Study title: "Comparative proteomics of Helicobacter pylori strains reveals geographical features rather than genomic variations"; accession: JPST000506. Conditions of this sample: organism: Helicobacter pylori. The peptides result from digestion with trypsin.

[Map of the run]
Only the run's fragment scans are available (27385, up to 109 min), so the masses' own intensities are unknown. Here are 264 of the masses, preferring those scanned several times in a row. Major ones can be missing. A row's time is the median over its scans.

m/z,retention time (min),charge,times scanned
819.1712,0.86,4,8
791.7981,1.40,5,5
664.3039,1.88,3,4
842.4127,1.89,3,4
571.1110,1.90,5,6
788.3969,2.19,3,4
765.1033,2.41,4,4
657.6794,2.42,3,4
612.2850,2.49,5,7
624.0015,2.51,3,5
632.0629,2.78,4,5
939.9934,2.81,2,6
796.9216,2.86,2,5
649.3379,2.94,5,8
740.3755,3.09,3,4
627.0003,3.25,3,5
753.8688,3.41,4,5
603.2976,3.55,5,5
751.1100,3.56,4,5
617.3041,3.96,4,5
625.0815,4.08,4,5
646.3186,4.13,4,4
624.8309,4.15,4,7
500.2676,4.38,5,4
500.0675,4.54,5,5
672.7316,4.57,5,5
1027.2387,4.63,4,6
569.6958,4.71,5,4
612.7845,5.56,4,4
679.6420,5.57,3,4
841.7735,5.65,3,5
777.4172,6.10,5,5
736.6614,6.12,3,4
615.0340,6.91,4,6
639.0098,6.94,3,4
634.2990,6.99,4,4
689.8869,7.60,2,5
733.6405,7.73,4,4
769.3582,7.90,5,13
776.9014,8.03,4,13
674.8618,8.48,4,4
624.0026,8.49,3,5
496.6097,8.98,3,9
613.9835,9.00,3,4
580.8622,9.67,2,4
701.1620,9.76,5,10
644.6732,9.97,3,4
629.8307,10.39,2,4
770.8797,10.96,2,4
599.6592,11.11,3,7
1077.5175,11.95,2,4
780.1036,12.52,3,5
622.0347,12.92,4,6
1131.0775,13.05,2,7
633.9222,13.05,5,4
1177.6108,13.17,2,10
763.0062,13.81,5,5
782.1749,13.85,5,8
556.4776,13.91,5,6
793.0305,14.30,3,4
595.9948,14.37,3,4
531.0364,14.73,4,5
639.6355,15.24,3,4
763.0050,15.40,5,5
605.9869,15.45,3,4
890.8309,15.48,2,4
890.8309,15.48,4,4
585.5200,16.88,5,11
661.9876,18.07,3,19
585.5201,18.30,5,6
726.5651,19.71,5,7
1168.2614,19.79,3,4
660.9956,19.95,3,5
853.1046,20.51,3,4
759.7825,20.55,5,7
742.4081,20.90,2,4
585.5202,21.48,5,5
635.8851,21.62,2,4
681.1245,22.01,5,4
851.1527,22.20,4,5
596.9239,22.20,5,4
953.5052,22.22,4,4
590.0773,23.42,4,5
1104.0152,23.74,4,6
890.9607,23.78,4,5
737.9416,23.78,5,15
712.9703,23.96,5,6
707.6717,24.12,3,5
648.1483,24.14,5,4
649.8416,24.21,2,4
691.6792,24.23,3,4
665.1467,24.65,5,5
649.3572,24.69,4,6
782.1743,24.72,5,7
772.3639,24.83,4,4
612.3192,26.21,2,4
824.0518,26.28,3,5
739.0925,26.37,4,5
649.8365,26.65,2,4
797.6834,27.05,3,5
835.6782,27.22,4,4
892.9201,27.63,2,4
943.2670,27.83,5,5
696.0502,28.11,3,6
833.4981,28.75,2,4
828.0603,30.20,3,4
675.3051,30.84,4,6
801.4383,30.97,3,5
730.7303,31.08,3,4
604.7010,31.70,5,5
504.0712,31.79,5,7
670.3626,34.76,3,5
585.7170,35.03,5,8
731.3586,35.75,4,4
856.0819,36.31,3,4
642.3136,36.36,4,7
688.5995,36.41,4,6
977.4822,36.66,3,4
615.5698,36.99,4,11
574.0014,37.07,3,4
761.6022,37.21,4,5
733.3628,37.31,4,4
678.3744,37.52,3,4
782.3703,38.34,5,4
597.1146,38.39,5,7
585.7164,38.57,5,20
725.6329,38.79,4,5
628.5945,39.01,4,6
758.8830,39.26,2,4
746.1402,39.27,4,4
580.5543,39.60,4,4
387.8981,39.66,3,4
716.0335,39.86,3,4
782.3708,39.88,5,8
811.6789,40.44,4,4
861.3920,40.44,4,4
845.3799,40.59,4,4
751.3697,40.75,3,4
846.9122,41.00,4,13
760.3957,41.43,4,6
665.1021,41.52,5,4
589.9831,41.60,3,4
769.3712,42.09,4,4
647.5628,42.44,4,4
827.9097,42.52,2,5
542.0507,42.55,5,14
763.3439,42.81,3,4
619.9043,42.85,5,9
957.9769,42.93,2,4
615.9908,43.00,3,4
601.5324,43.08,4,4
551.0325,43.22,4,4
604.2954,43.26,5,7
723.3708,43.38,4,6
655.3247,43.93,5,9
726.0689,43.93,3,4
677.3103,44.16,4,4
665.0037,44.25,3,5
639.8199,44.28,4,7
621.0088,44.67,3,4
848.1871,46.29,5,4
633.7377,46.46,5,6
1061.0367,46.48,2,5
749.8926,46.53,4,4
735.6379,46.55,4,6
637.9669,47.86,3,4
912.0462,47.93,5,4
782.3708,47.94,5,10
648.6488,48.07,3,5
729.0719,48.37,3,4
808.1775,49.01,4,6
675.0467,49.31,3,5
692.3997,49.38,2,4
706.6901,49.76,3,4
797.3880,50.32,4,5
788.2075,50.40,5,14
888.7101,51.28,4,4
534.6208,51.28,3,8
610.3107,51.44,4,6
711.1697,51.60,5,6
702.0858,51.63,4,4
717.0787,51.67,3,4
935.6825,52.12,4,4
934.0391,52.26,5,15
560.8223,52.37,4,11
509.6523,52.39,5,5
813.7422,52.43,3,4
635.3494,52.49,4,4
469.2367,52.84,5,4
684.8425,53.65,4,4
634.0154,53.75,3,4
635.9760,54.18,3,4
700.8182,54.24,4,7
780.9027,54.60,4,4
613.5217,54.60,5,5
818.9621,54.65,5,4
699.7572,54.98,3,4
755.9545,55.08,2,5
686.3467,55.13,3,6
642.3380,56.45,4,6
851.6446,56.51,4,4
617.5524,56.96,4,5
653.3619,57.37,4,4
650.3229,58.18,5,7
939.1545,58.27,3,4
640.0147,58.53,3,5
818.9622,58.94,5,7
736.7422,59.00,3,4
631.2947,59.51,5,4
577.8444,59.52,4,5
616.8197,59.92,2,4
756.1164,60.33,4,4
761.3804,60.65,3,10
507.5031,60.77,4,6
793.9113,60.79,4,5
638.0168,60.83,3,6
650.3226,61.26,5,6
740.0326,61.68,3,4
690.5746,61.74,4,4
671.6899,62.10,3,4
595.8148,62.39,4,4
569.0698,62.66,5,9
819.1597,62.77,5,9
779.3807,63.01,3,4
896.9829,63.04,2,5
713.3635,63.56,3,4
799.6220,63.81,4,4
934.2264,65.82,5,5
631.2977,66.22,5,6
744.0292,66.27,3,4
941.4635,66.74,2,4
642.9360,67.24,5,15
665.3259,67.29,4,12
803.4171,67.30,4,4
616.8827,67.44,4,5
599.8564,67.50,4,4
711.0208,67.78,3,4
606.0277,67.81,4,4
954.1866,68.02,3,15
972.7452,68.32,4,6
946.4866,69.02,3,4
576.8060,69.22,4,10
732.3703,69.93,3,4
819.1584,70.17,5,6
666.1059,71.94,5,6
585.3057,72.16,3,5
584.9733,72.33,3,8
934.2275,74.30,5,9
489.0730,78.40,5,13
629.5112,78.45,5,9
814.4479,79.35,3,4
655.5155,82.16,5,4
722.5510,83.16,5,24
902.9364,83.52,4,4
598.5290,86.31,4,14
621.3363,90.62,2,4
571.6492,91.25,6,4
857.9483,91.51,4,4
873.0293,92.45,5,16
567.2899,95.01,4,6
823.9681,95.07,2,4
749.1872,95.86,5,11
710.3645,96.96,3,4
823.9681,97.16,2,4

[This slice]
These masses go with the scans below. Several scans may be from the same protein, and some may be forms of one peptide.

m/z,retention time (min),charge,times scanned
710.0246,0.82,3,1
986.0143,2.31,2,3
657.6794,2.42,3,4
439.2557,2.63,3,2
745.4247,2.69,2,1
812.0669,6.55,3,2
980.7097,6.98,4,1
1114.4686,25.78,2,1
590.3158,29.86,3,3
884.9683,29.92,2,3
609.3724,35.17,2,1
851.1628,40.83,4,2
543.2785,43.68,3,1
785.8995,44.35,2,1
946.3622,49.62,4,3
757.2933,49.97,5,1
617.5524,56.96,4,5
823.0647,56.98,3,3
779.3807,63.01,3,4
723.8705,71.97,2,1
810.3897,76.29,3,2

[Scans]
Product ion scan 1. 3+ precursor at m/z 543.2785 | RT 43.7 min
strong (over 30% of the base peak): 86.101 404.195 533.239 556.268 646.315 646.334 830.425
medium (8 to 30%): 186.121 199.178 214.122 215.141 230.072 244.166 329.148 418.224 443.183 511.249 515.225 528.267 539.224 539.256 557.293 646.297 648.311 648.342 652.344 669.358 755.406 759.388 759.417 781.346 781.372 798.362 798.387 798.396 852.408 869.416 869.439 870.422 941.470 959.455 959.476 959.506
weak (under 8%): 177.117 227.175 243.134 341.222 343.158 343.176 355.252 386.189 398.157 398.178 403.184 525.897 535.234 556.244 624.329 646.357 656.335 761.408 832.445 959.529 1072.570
Annotated peaks:
186.121: a_2
214.122: b_2
215.141: int. LE-CO
227.175: int. LL
243.134: int. LE
244.166: y_2
329.148: b_3
404.195: y_3
443.183: b_4
515.225: y_4-H2O
528.267: y_9-NH3^2
533.239: y_4
539.256: b_5-NH3
556.268: b_5
646.315: y_5
669.358: b_6
759.417: y_6
781.372: b_7-NH3
798.396: b_7
852.408: b_8-NH3
869.439: b_8
941.470: y_8-H2O
959.476: y_8
1072.570: y_9
Suggested sequence: (cam)-GVDNLLEALLEC(cam)PK
Confidence in the match: favoured, 70%
Also possible: n/a

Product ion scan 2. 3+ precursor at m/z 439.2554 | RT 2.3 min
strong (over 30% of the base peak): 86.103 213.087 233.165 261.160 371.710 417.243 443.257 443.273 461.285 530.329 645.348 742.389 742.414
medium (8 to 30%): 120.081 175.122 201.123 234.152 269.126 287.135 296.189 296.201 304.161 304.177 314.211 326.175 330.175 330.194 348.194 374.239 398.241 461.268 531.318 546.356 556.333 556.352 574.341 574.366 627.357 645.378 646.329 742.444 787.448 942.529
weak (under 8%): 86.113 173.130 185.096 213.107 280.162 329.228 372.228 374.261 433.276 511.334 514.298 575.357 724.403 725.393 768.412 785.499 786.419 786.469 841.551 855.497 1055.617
Annotated peaks:
120.081: immonium F
173.130: int. IS-CO
175.122: y_1
201.123: int. IS
213.087: int. PD
233.165: a_2
261.160: b_2
287.135: y_2-NH3
304.161: y_2
314.211: int. ISL
326.175: int. LPD
348.194: int. FIS
371.710: y_6^2
374.239: b_3
417.243: y_3
443.273: b_4-H2O
461.268: b_4
530.329: y_4
556.352: b_5-H2O
574.366: b_5
627.357: y_5-H2O
645.348: y_5
724.403: y_6-H2O
725.393: y_6-NH3
742.414: y_6
855.497: y_7
942.529: y_8
1055.617: y_9
Suggested sequence: IFISLPDLLER
Confidence in the match: secure, 99%
Also possible: n/a

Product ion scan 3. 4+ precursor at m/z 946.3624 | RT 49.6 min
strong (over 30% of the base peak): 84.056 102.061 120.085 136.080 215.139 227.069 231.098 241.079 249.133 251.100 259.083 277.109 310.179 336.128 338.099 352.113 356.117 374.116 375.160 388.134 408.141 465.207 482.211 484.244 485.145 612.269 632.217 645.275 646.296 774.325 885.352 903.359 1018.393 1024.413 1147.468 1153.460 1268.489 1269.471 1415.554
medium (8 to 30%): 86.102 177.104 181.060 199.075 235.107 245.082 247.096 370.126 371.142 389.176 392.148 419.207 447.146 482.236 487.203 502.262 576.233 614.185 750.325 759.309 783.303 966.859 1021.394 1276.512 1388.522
Annotated peaks:
374.116: int. EDE
388.134: int. EEE
487.203: int. EDEL
645.275: y_5
774.325: y_6
885.352: y_7-H2O
903.359: y_7
1018.393: y_8
1024.413: b_8
1153.460: b_9
1268.489: b_10
1415.554: b_11
Suggested sequence: MKDYEDELEDFEEEELEGFEEEDEEYGDYK
Confidence in the match: probable, 90%
Also possible: n/a

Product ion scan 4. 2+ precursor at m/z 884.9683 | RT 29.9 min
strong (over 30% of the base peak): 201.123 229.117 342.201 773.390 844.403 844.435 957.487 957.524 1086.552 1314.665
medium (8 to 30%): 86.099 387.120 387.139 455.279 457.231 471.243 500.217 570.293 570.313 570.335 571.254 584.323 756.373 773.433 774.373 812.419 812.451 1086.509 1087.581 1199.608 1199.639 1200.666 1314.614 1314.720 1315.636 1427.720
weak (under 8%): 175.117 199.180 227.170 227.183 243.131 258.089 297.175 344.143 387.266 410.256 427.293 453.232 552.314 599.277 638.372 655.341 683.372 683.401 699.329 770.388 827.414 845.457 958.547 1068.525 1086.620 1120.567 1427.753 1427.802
Annotated peaks:
86.099: immonium L/I
175.117: y_1
201.123: a_2
229.117: b_2
243.131: int. IE
258.089: int. PC(cam)
342.201: b_3
387.266: y_3
455.279: b_4
471.243: int. LDIE
500.217: int. PC(cam)EI
552.314: b_5-H2O
570.313: b_5
683.401: b_6
756.373: y_6-NH3
773.390: y_6
812.451: b_7
827.414: y_7-NH3
844.435: y_7
957.524: y_8
1068.525: y_9-H2O
1086.552: y_9
1199.639: y_10
1314.665: y_11
1427.753: y_12
Suggested sequence: DLLLDIEIAPC(cam)EIVR
Confidence in the match: secure, 99%
Also possible: n/a

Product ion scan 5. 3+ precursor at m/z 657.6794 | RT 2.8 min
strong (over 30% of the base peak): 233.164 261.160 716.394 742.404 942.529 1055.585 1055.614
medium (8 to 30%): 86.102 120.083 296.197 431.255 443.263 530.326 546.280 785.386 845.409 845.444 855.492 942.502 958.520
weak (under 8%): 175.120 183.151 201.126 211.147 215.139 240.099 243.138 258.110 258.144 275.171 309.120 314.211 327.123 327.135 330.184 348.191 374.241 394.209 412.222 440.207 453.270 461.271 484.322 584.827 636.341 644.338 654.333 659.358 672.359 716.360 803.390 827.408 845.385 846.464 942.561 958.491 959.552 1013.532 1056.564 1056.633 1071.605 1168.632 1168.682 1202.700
Annotated peaks:
240.099: b_2-H2O
258.110: b_2
258.144: y_2-NH3
275.171: y_2
327.135: b_3-H2O
330.184: y_6^2
374.241: y_3
431.255: y_4
440.207: b_4-H2O
453.270: int. PLLE
546.280: y_5
584.827: y_11^2
654.333: b_6-H2O
672.359: b_6
716.394: y_7
785.386: b_7-H2O
803.390: b_7
845.444: y_8
958.520: y_9
1013.532: b_9
1071.605: y_10
Suggested sequence: EQSIITMPLLEGLDGVQK
Confidence in the match: secure, 99%
Also possible: n/a
Probable second peptide in the scan: IFISLPDLLER, 2+, precursor 658.38. Ions: y_1 175.120, b_2 261.160, y_4 530.326, y_6 742.404, y_7 855.492, y_8 942.529, y_9 1055.614

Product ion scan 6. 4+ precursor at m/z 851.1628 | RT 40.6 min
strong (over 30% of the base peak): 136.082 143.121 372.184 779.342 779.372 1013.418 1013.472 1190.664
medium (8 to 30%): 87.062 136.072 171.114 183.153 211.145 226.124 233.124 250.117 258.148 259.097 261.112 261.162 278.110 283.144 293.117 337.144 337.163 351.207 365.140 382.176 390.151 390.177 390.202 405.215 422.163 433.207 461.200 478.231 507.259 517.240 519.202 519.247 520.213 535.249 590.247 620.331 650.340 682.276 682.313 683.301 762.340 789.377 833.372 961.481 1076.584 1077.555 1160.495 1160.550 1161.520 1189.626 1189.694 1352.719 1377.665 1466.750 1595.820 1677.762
Annotated peaks:
143.121: a_2
171.114: b_2
258.148: b_3
261.162: y_2
372.184: b_5
390.177: y_6^2
390.202: y_3
422.163: int. YEE
507.259: a_6
517.240: b_6-H2O
519.247: y_4
535.249: b_6
682.313: y_5
762.340: y_6-NH3
779.372: y_6
833.372: y_7-NH3
1013.472: y_8
1160.550: y_9
1377.665: y_23^2
Suggested sequence: GISGGYLPLSALLTHNEIYNQFYAPYEENK
Confidence in the match: probable, 90%
Also possible: n/a

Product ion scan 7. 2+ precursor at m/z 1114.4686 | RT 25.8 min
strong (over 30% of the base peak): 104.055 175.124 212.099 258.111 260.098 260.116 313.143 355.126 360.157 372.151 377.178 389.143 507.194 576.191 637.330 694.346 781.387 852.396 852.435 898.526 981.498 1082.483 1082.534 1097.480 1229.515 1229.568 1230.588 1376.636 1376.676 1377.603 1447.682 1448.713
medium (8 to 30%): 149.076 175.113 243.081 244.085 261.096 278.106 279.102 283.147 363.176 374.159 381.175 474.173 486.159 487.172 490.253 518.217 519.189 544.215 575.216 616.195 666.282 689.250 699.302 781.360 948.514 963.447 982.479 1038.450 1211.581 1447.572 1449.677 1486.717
Annotated peaks:
104.055: immonium M
243.081: b_2-NH3
360.157: y_3-NH3
372.151: int. QEN
377.178: y_3
389.143: b_3
486.159: b_4-NH3
490.253: y_4
637.330: y_5
694.346: y_6
781.387: y_7
852.435: y_8
963.447: y_9-H2O
1082.483: y_10
1211.581: y_11-H2O
1229.515: b_10-H2O
1229.568: y_11
1376.636: y_12
1447.572: b_12
1447.682: y_13
Suggested sequence: MQENYDAFFTEASGFLSDR
Confidence in the match: secure, 99%
Also possible: n/a

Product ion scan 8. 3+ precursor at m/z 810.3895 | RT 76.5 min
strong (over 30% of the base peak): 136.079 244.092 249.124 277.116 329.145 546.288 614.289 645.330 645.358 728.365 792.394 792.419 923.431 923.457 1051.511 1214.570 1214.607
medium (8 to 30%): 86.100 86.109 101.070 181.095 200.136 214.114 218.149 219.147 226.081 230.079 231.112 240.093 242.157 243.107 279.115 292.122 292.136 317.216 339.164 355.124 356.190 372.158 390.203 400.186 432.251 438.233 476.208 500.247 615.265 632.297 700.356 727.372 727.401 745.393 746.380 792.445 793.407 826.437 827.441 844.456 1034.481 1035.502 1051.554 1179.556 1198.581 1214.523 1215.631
Annotated peaks:
101.070: immonium Q
218.149: y_2
226.081: int. NE-H2O
243.107: int. QN
244.092: int. NE
249.124: a_2
277.116: b_2
279.115: int. MF
317.216: y_3
329.145: int. VND
356.190: int. LQN
390.203: b_3
432.251: y_4
500.247: b_4-H2O
546.288: y_5
614.289: b_5-H2O
615.265: b_5-NH3
632.297: b_5
645.358: y_6
727.372: b_6-H2O
728.365: b_6-NH3
745.393: b_6
792.419: y_7
826.437: b_7-H2O
827.441: b_7-NH3
844.456: b_7
923.457: y_8
1034.481: y_9-NH3
1051.511: y_9
1198.581: b_10-NH3
1214.570: y_10
Suggested sequence: EFLQNLVNEQYQMFVNDVAK
Confidence in the match: secure, 99%
Also possible: n/a

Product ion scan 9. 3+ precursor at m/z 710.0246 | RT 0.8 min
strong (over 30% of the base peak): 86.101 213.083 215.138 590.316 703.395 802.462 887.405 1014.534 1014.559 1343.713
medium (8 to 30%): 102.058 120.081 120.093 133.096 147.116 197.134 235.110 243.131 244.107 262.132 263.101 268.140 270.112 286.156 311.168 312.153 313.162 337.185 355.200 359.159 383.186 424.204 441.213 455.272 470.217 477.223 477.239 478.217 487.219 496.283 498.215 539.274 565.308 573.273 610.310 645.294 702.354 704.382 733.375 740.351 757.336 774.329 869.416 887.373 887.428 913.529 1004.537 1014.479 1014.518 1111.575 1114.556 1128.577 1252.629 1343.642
Annotated peaks:
120.081: immonium F
147.116: y_1
215.138: a_2
243.131: b_2
312.153: int. PDV
359.159: y_3-NH3
477.223: y_4
487.219: b_4-H2O
590.316: y_5
703.395: y_6
774.329: b_7
802.462: y_7
869.416: b_8-H2O
887.405: b_8
1014.559: y_9
1111.575: y_10-NH3
1114.556: b_10
1128.577: y_10
Suggested sequence: ELFDPN(deam)GILNPDVIITNDK
Confidence in the match: uncertain, 50%
Also possible: ELFDPN(deam)GLLNPDVIITNDK (uncertain, 50%)
The I/L forms fit the peaks equally well.

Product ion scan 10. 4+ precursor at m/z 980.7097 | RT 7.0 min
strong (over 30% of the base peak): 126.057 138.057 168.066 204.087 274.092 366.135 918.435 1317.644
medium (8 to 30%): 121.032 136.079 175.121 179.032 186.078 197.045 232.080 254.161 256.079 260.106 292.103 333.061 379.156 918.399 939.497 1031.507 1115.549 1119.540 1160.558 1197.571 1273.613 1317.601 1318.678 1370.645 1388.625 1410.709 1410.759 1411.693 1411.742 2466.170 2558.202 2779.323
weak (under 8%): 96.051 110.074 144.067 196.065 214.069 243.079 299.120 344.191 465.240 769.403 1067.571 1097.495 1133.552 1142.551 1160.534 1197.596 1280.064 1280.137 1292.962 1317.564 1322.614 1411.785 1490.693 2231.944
Annotated peaks:
110.074: immonium H
136.079: immonium Y
175.121: y_1
243.079: b_2-NH3
260.106: b_2
769.403: y_7
939.497: y_9
1031.507: y_19-H2O^2
1067.571: y_10
1133.552: y_20^2
1410.759: y_13
2466.170: y_22
2779.323: y_25
Suggested sequence: MQVSQYLYQNAQSIWGDC(cam)ISHPFVQGIGHGTLER
Confidence in the match: probable, 90%
Also possible: n/a

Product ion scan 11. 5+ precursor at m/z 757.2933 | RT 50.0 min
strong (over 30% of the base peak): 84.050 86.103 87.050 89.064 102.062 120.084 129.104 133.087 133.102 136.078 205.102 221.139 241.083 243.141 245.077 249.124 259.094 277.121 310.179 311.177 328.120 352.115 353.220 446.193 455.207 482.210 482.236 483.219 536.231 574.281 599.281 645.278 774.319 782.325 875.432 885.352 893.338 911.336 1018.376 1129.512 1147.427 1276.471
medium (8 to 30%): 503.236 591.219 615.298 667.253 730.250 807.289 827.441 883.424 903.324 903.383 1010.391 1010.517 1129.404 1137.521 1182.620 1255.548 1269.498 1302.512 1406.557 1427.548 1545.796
Same neutral mass as scan 3, at another charge and at about the same time. Shared peaks include that scan's y_5, y_6 and y_8.
Annotated peaks:
136.078: immonium Y
310.179: y_2
645.278: y_5
774.319: y_6
885.352: y_7-H2O
893.338: b_7-H2O
903.383: y_7
911.336: b_7
1018.376: y_8
1129.404: y_9-H2O
1147.427: y_9
1276.471: y_10
1427.548: y_23-H2O^2
Suggested sequence: MKDYEDELEDFEEEELEGFEEEDEEYGDYK
Confidence in the match: uncertain, 60%
Also possible: n/a

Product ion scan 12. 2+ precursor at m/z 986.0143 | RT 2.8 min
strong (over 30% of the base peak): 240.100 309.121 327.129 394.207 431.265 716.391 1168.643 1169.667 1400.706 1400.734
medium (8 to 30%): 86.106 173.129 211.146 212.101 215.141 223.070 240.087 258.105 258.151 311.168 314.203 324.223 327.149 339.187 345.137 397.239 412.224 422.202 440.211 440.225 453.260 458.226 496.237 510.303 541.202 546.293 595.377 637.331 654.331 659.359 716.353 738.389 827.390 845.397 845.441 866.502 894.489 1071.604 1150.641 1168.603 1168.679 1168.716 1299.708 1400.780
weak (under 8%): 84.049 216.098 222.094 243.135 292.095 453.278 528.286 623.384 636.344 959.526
The same neutral mass as scan 5, in a different charge state and at about the same time. Recurring here: that scan's b_2, y_4, y_5, y_7, y_8 and y_10.
Annotated peaks:
211.146: int. PL
215.141: int. IT
216.098: int. QS
240.100: b_2-H2O
243.135: int. LE
258.105: b_2
327.129: b_3-H2O
345.137: b_3
431.265: y_4
440.211: b_4-H2O
458.226: b_4
528.286: y_5-H2O
546.293: y_5
659.359: y_6
716.391: y_7
845.441: y_8
1071.604: y_10
1150.641: y_11-H2O
1168.643: y_11
1299.708: y_12
1400.734: y_13
Suggested sequence: EQSIITMPLLEGLDGVQK
Confidence in the match: secure, 99%
Also possible: n/a

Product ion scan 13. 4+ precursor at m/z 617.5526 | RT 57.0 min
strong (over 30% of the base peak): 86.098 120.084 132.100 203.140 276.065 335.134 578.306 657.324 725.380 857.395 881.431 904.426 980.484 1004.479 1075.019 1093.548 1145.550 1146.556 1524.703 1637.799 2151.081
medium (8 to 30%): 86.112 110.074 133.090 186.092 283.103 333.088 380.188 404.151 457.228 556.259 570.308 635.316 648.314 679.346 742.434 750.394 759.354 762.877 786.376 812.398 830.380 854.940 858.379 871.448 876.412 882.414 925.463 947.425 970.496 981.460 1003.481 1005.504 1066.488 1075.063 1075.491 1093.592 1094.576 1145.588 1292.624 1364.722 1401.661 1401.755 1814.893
Annotated peaks:
86.098: immonium L/I
110.074: immonium H
333.088: int. C(cam)DG
578.306: y_4
679.346: y_5
750.394: y_6
759.354: b_9
762.877: y_13^2
812.398: b_10-H2O
854.940: y_15^2
881.431: y_7
925.463: b_11-H2O
980.484: y_8
1093.592: y_9
1364.722: y_12
1637.799: y_14
Suggested sequence: AAGSSLSGQAIC(cam)DGVLVMATHFFK
Confidence in the match: probable, 90%
Also possible: n/a

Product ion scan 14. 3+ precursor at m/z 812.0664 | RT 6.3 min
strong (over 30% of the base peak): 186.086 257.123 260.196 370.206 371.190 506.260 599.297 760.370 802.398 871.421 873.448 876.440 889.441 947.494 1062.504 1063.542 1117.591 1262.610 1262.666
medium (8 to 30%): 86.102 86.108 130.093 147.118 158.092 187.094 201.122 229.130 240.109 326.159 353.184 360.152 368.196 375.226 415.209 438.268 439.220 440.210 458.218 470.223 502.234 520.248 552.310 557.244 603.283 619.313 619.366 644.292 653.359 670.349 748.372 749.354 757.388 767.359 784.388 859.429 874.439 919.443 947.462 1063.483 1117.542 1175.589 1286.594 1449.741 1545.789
Annotated peaks:
158.092: a_2
186.086: b_2
201.122: int. LS
229.130: a_3
257.123: b_3
260.196: y_2
353.184: b_4-NH3
370.206: b_4
371.190: int. QEL
375.226: y_3
439.220: b_5-H2O
440.210: b_5-NH3
506.260: y_4
552.310: b_6-H2O
599.297: int. PSVSLD
653.359: b_7-H2O
748.372: y_6
784.388: b_8-H2O
802.398: b_8
859.429: y_7-NH3
871.421: b_9-H2O
876.440: y_7
889.441: b_9
947.494: y_8
1062.504: y_9
1175.589: y_10
1262.610: y_11
1545.789: y_14
Suggested sequence: NAALSLTMSPSVSLDAQELMDIK
Confidence in the match: secure, 99%
Also possible: n/a

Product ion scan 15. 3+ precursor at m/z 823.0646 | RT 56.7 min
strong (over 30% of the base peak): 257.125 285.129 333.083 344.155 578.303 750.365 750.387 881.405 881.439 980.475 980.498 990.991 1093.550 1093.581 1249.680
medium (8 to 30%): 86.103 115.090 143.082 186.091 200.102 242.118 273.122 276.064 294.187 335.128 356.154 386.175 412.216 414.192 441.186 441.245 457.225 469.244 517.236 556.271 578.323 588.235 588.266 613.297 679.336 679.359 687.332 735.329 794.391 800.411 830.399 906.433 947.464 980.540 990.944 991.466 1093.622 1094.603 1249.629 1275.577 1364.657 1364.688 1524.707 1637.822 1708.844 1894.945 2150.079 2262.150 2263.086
The same neutral mass as scan 13, in a different charge state and at about the same time. Recurring here: scan 13's y_4, y_5, y_6, y_7, y_8, y_9 and y_14.
Annotated peaks:
143.082: b_2
200.102: b_3
257.125: int. GQA
276.064: int. C(cam)D
294.187: y_2
333.083: int. C(cam)DG
344.155: int. SGQA
356.154: b_5-H2O
441.186: int. MATH
441.245: y_3
469.244: b_6-H2O
556.271: b_7-H2O
578.303: y_4
613.297: b_8-H2O
679.359: y_5
750.387: y_6
830.399: b_10
881.439: y_7
947.464: y_17^2
980.498: y_8
990.991: y_18^2
1093.581: y_9
1249.680: y_11
1275.577: b_14
1364.688: y_12
1524.707: y_13
1637.822: y_14
1708.844: y_15
Suggested sequence: AAGSSLSGQAIC(cam)DGVLVMATHFFK
Confidence in the match: secure, 99%
Also possible: n/a

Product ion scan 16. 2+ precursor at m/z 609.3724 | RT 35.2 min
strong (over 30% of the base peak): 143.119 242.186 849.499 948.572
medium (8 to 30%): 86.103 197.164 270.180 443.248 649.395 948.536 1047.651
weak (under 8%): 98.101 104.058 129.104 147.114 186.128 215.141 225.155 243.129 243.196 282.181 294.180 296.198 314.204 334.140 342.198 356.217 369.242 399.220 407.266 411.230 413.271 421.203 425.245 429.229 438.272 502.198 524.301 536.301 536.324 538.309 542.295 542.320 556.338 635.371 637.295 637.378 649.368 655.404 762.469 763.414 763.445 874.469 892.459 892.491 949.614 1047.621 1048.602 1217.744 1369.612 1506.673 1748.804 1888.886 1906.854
Annotated peaks:
143.119: a_1
147.114: y_1
242.186: a_2
270.180: b_2
294.180: y_2
314.204: int. SIL
356.217: int. ILE
369.242: b_3
407.266: y_3
413.271: int. VSIL
438.272: b_4-H2O
443.248: int. SILE
536.301: y_4
649.395: y_5
762.469: y_6
849.499: y_7
948.572: y_8
1047.651: y_9
1217.744: p
Suggested sequence: (cam)-IVVSILEIFK
Confidence in the match: probable, 85%
Also possible: n/a

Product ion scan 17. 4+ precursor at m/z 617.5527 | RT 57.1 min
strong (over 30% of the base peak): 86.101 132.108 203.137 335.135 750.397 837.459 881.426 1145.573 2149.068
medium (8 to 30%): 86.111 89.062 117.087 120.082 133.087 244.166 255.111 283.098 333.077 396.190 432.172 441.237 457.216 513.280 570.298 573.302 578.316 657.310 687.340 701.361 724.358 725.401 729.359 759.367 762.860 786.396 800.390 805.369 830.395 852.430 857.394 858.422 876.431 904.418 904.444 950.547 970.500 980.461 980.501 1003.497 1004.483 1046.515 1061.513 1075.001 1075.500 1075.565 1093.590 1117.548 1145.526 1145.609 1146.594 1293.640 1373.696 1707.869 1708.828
Same precursor as scan 13 and at about the same time. Shared peaks include scan 13's b_9, y_4, y_6, y_7, y_8, y_9 and y_13^2.
Annotated peaks:
120.082: immonium F
570.298: y_15^3
578.316: y_4
750.397: y_6
759.367: b_9
762.860: y_13^2
830.395: b_10
881.426: y_7
980.501: y_8
1075.565: y_9-H2O
1093.590: y_9
1708.828: y_15
Suggested sequence: AAGSSLSGQAIC(cam)DGVLVMATHFFK
Confidence in the match: probable, 90%
Also possible: n/a

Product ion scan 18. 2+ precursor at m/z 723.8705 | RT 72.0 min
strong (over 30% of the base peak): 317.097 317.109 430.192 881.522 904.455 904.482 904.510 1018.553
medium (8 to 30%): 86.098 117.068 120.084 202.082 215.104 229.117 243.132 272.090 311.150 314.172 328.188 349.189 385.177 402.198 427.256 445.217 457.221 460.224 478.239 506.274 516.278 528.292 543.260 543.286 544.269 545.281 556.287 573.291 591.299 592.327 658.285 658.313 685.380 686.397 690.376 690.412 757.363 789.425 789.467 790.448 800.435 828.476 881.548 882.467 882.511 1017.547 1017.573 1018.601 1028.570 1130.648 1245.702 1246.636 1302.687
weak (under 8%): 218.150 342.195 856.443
Annotated peaks:
86.098: immonium L/I
117.068: a_1
202.082: b_2
218.150: y_2
314.172: int. DVV
317.109: b_3
328.188: int. IDV
349.189: y_3
402.198: a_4
427.256: int. IDVV
430.192: b_4
460.224: y_4-H2O
478.239: y_4
543.286: b_5
658.313: b_6
690.376: y_6
757.363: b_7
789.467: y_7
856.443: b_8
904.482: y_8
1017.573: y_9
1130.648: y_10
1302.687: y_12
Suggested sequence: (cam)-SGDLIDVVLEMAK
Confidence in the match: probable, 85%
Also possible: n/a

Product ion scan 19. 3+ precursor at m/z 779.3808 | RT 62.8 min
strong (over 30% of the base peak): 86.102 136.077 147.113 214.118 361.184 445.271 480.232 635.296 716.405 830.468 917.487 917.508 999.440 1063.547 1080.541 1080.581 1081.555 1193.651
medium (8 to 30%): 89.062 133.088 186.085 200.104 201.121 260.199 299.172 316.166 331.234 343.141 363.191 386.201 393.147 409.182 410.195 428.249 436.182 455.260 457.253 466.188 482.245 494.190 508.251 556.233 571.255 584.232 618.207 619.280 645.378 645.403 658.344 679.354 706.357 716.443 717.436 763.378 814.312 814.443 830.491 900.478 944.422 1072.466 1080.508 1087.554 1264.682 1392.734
Annotated peaks:
136.077: immonium Y
147.113: y_1
200.104: int. GAA
201.121: int. SL
214.118: b_2
260.199: y_2
299.172: int. LNA
331.234: y_3
361.184: b_3
386.201: int. NASL
393.147: int. C(triox)LGA
428.249: y_4-NH3
436.182: int. YSNA
445.271: y_4
508.251: b_4
645.403: y_6
716.443: y_7
814.312: b_7-NH3
830.468: y_8
900.478: y_9-NH3
917.508: y_9
944.422: b_8
1063.547: y_10-NH3
1072.466: b_10
1080.581: y_10
1193.651: y_11
1264.682: y_12
1392.734: y_14
Suggested sequence: VNFFATC(triox)LGAAIYSNASLNAIK
Confidence in the match: probable, 85%
Also possible: n/a

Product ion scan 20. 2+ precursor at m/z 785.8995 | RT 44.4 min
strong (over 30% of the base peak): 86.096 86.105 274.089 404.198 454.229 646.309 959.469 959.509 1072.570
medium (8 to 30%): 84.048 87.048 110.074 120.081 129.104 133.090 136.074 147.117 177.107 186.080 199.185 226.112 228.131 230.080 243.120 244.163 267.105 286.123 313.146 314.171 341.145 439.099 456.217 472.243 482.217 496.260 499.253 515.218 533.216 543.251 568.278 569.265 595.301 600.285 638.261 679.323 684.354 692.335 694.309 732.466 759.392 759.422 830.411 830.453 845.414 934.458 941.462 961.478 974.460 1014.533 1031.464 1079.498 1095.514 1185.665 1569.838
Annotated peaks:
86.096: immonium L/I
129.104: a_2
244.163: y_2
314.171: int. LEA
404.198: y_3
482.217: b_5-NH3
499.253: b_5
515.218: y_4-H2O
595.301: b_6-NH3
759.392: y_6
830.453: y_7
941.462: y_8-H2O
959.469: y_8
1072.570: y_9
1185.665: y_10
Suggested sequence: GVDNLLEALLEC(cam)PK
Confidence in the match: secure, 99%
Also possible: n/a

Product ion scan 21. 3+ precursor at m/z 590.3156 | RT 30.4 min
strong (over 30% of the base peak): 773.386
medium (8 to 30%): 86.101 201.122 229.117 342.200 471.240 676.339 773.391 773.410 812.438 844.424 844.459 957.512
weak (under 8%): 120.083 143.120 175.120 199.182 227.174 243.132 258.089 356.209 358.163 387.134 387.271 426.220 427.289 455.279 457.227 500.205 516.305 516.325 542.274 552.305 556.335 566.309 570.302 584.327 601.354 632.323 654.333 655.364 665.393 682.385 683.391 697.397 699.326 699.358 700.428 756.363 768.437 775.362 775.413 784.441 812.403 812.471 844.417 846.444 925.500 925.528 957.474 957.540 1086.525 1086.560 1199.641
Same neutral mass as scan 4, at another charge and at about the same time. The peaks in common include scan 4's b_7, y_1, y_3, y_6, y_7, y_8, y_9 and y_10.
Annotated peaks:
175.120: y_1
201.122: a_2
227.174: int. LL
229.117: b_2
243.132: int. IE
258.089: int. PC(cam)
342.200: b_3
387.271: y_3
427.289: a_4
455.279: b_4
471.240: int. LDIE
516.305: y_4
552.305: b_5-H2O
570.302: b_5
584.327: p-H2O^3
665.393: b_6-H2O
676.339: y_5
683.391: b_6
756.363: y_6-NH3
773.391: y_6
784.441: a_7
812.438: b_7
844.424: y_7
925.528: b_8
957.512: y_8
1086.560: y_9
1199.641: y_10
Suggested sequence: DLLLDIEIAPC(cam)EIVR
Confidence in the match: secure, 99%
Also possible: n/a

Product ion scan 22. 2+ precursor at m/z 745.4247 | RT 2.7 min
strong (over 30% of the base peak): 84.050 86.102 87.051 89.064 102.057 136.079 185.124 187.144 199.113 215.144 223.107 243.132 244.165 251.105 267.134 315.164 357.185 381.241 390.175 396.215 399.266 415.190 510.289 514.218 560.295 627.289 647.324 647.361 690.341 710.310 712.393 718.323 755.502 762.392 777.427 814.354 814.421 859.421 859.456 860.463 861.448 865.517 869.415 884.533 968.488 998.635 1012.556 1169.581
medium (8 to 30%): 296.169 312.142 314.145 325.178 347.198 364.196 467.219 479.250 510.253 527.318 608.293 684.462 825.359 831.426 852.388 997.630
Annotated peaks:
136.079: immonium Y
223.107: a_2
244.165: y_2
251.105: b_2
684.462: y_6
755.502: y_7
884.533: y_8
997.630: y_9
998.635: y_9 iso1
Suggested sequence: SYLELEAILTIPK
Confidence in the match: probable, 90%
Also possible: n/a

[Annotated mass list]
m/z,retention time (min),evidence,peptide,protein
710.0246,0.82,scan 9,ELFDPN(deam)GILNPDVIITNDK (I or L uncertain),D-lactate dehydrogenase (cytochrome) (A0AB36KB91)
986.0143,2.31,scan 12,EQSIITMPLLEGLDGVQK,a variant or close relative of tyrS
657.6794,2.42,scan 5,EQSIITMPLLEGLDGVQK,a variant or close relative of tyrS
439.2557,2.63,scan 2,IFISLPDLLER,Cell division protein FstH (A0A518YG46)
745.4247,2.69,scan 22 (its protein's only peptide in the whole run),SYLELEAILTIPK,N-acetylmuramoyl-L-alanine amidase (A0A1A9HAK5) (rests on one peptide)
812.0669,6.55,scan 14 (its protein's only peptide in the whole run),NAALSLTMSPSVSLDAQELMDIK,rplA (rests on one peptide)
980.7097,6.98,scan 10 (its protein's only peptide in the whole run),MQVSQYLYQNAQSIWGDC(cam)ISHPFVQGIGHGTLER,tenA (rests on one peptide)
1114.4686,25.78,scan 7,MQENYDAFFTEASGFLSDR,a variant or close relative of D-lactate dehydrogenase (cytochrome) (A0AB36KB91)
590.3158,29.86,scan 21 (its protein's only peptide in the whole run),DLLLDIEIAPC(cam)EIVR,panC (rests on one peptide)
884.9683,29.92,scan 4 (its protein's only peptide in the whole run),DLLLDIEIAPC(cam)EIVR,panC (rests on one peptide)
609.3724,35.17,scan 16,(cam)-IVVSILEIFK,rpsH
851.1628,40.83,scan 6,GISGGYLPLSALLTHNEIYNQFYAPYEENK,bioA
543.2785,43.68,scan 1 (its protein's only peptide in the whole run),(cam)-GVDNLLEALLEC(cam)PK (uncertain),"dapB, if the peptide is right (rests on one peptide)"
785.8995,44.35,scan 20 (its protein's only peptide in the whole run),GVDNLLEALLEC(cam)PK,dapB (rests on one peptide)
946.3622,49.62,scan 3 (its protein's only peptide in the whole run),MKDYEDELEDFEEEELEGFEEEDEEYGDYK,Highly acidic protein (A0A0B2EHZ0) (rests on one peptide)
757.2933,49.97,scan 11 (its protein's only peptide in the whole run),MKDYEDELEDFEEEELEGFEEEDEEYGDYK (uncertain),"Highly acidic protein (A0A0B2EHZ0), if the peptide is right (rests on one peptide)"
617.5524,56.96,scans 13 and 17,AAGSSLSGQAIC(cam)DGVLVMATHFFK,a variant or close relative of D-lactate dehydrogenase (cytochrome) (A0AB36KB91)
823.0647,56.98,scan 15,AAGSSLSGQAIC(cam)DGVLVMATHFFK,a variant or close relative of D-lactate dehydrogenase (cytochrome) (A0AB36KB91)
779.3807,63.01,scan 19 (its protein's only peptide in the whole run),VNFFATC(triox)LGAAIYSNASLNAIK,(Fe-S)-binding protein (A0AB37V004) (rests on one peptide)
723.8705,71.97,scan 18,(cam)-SGDLIDVVLEMAK,a variant or close relative of HP_0031
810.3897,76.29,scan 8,EFLQNLVNEQYQMFVNDVAK,Endopeptidase IV (A0A4Y4WRM8)

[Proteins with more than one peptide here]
- Scans 7, 9, 13, 15 and 17: 3 peptides of D-lactate dehydrogenase (cytochrome) (B0X41_07785, A0AB36KB91) or of its close relatives.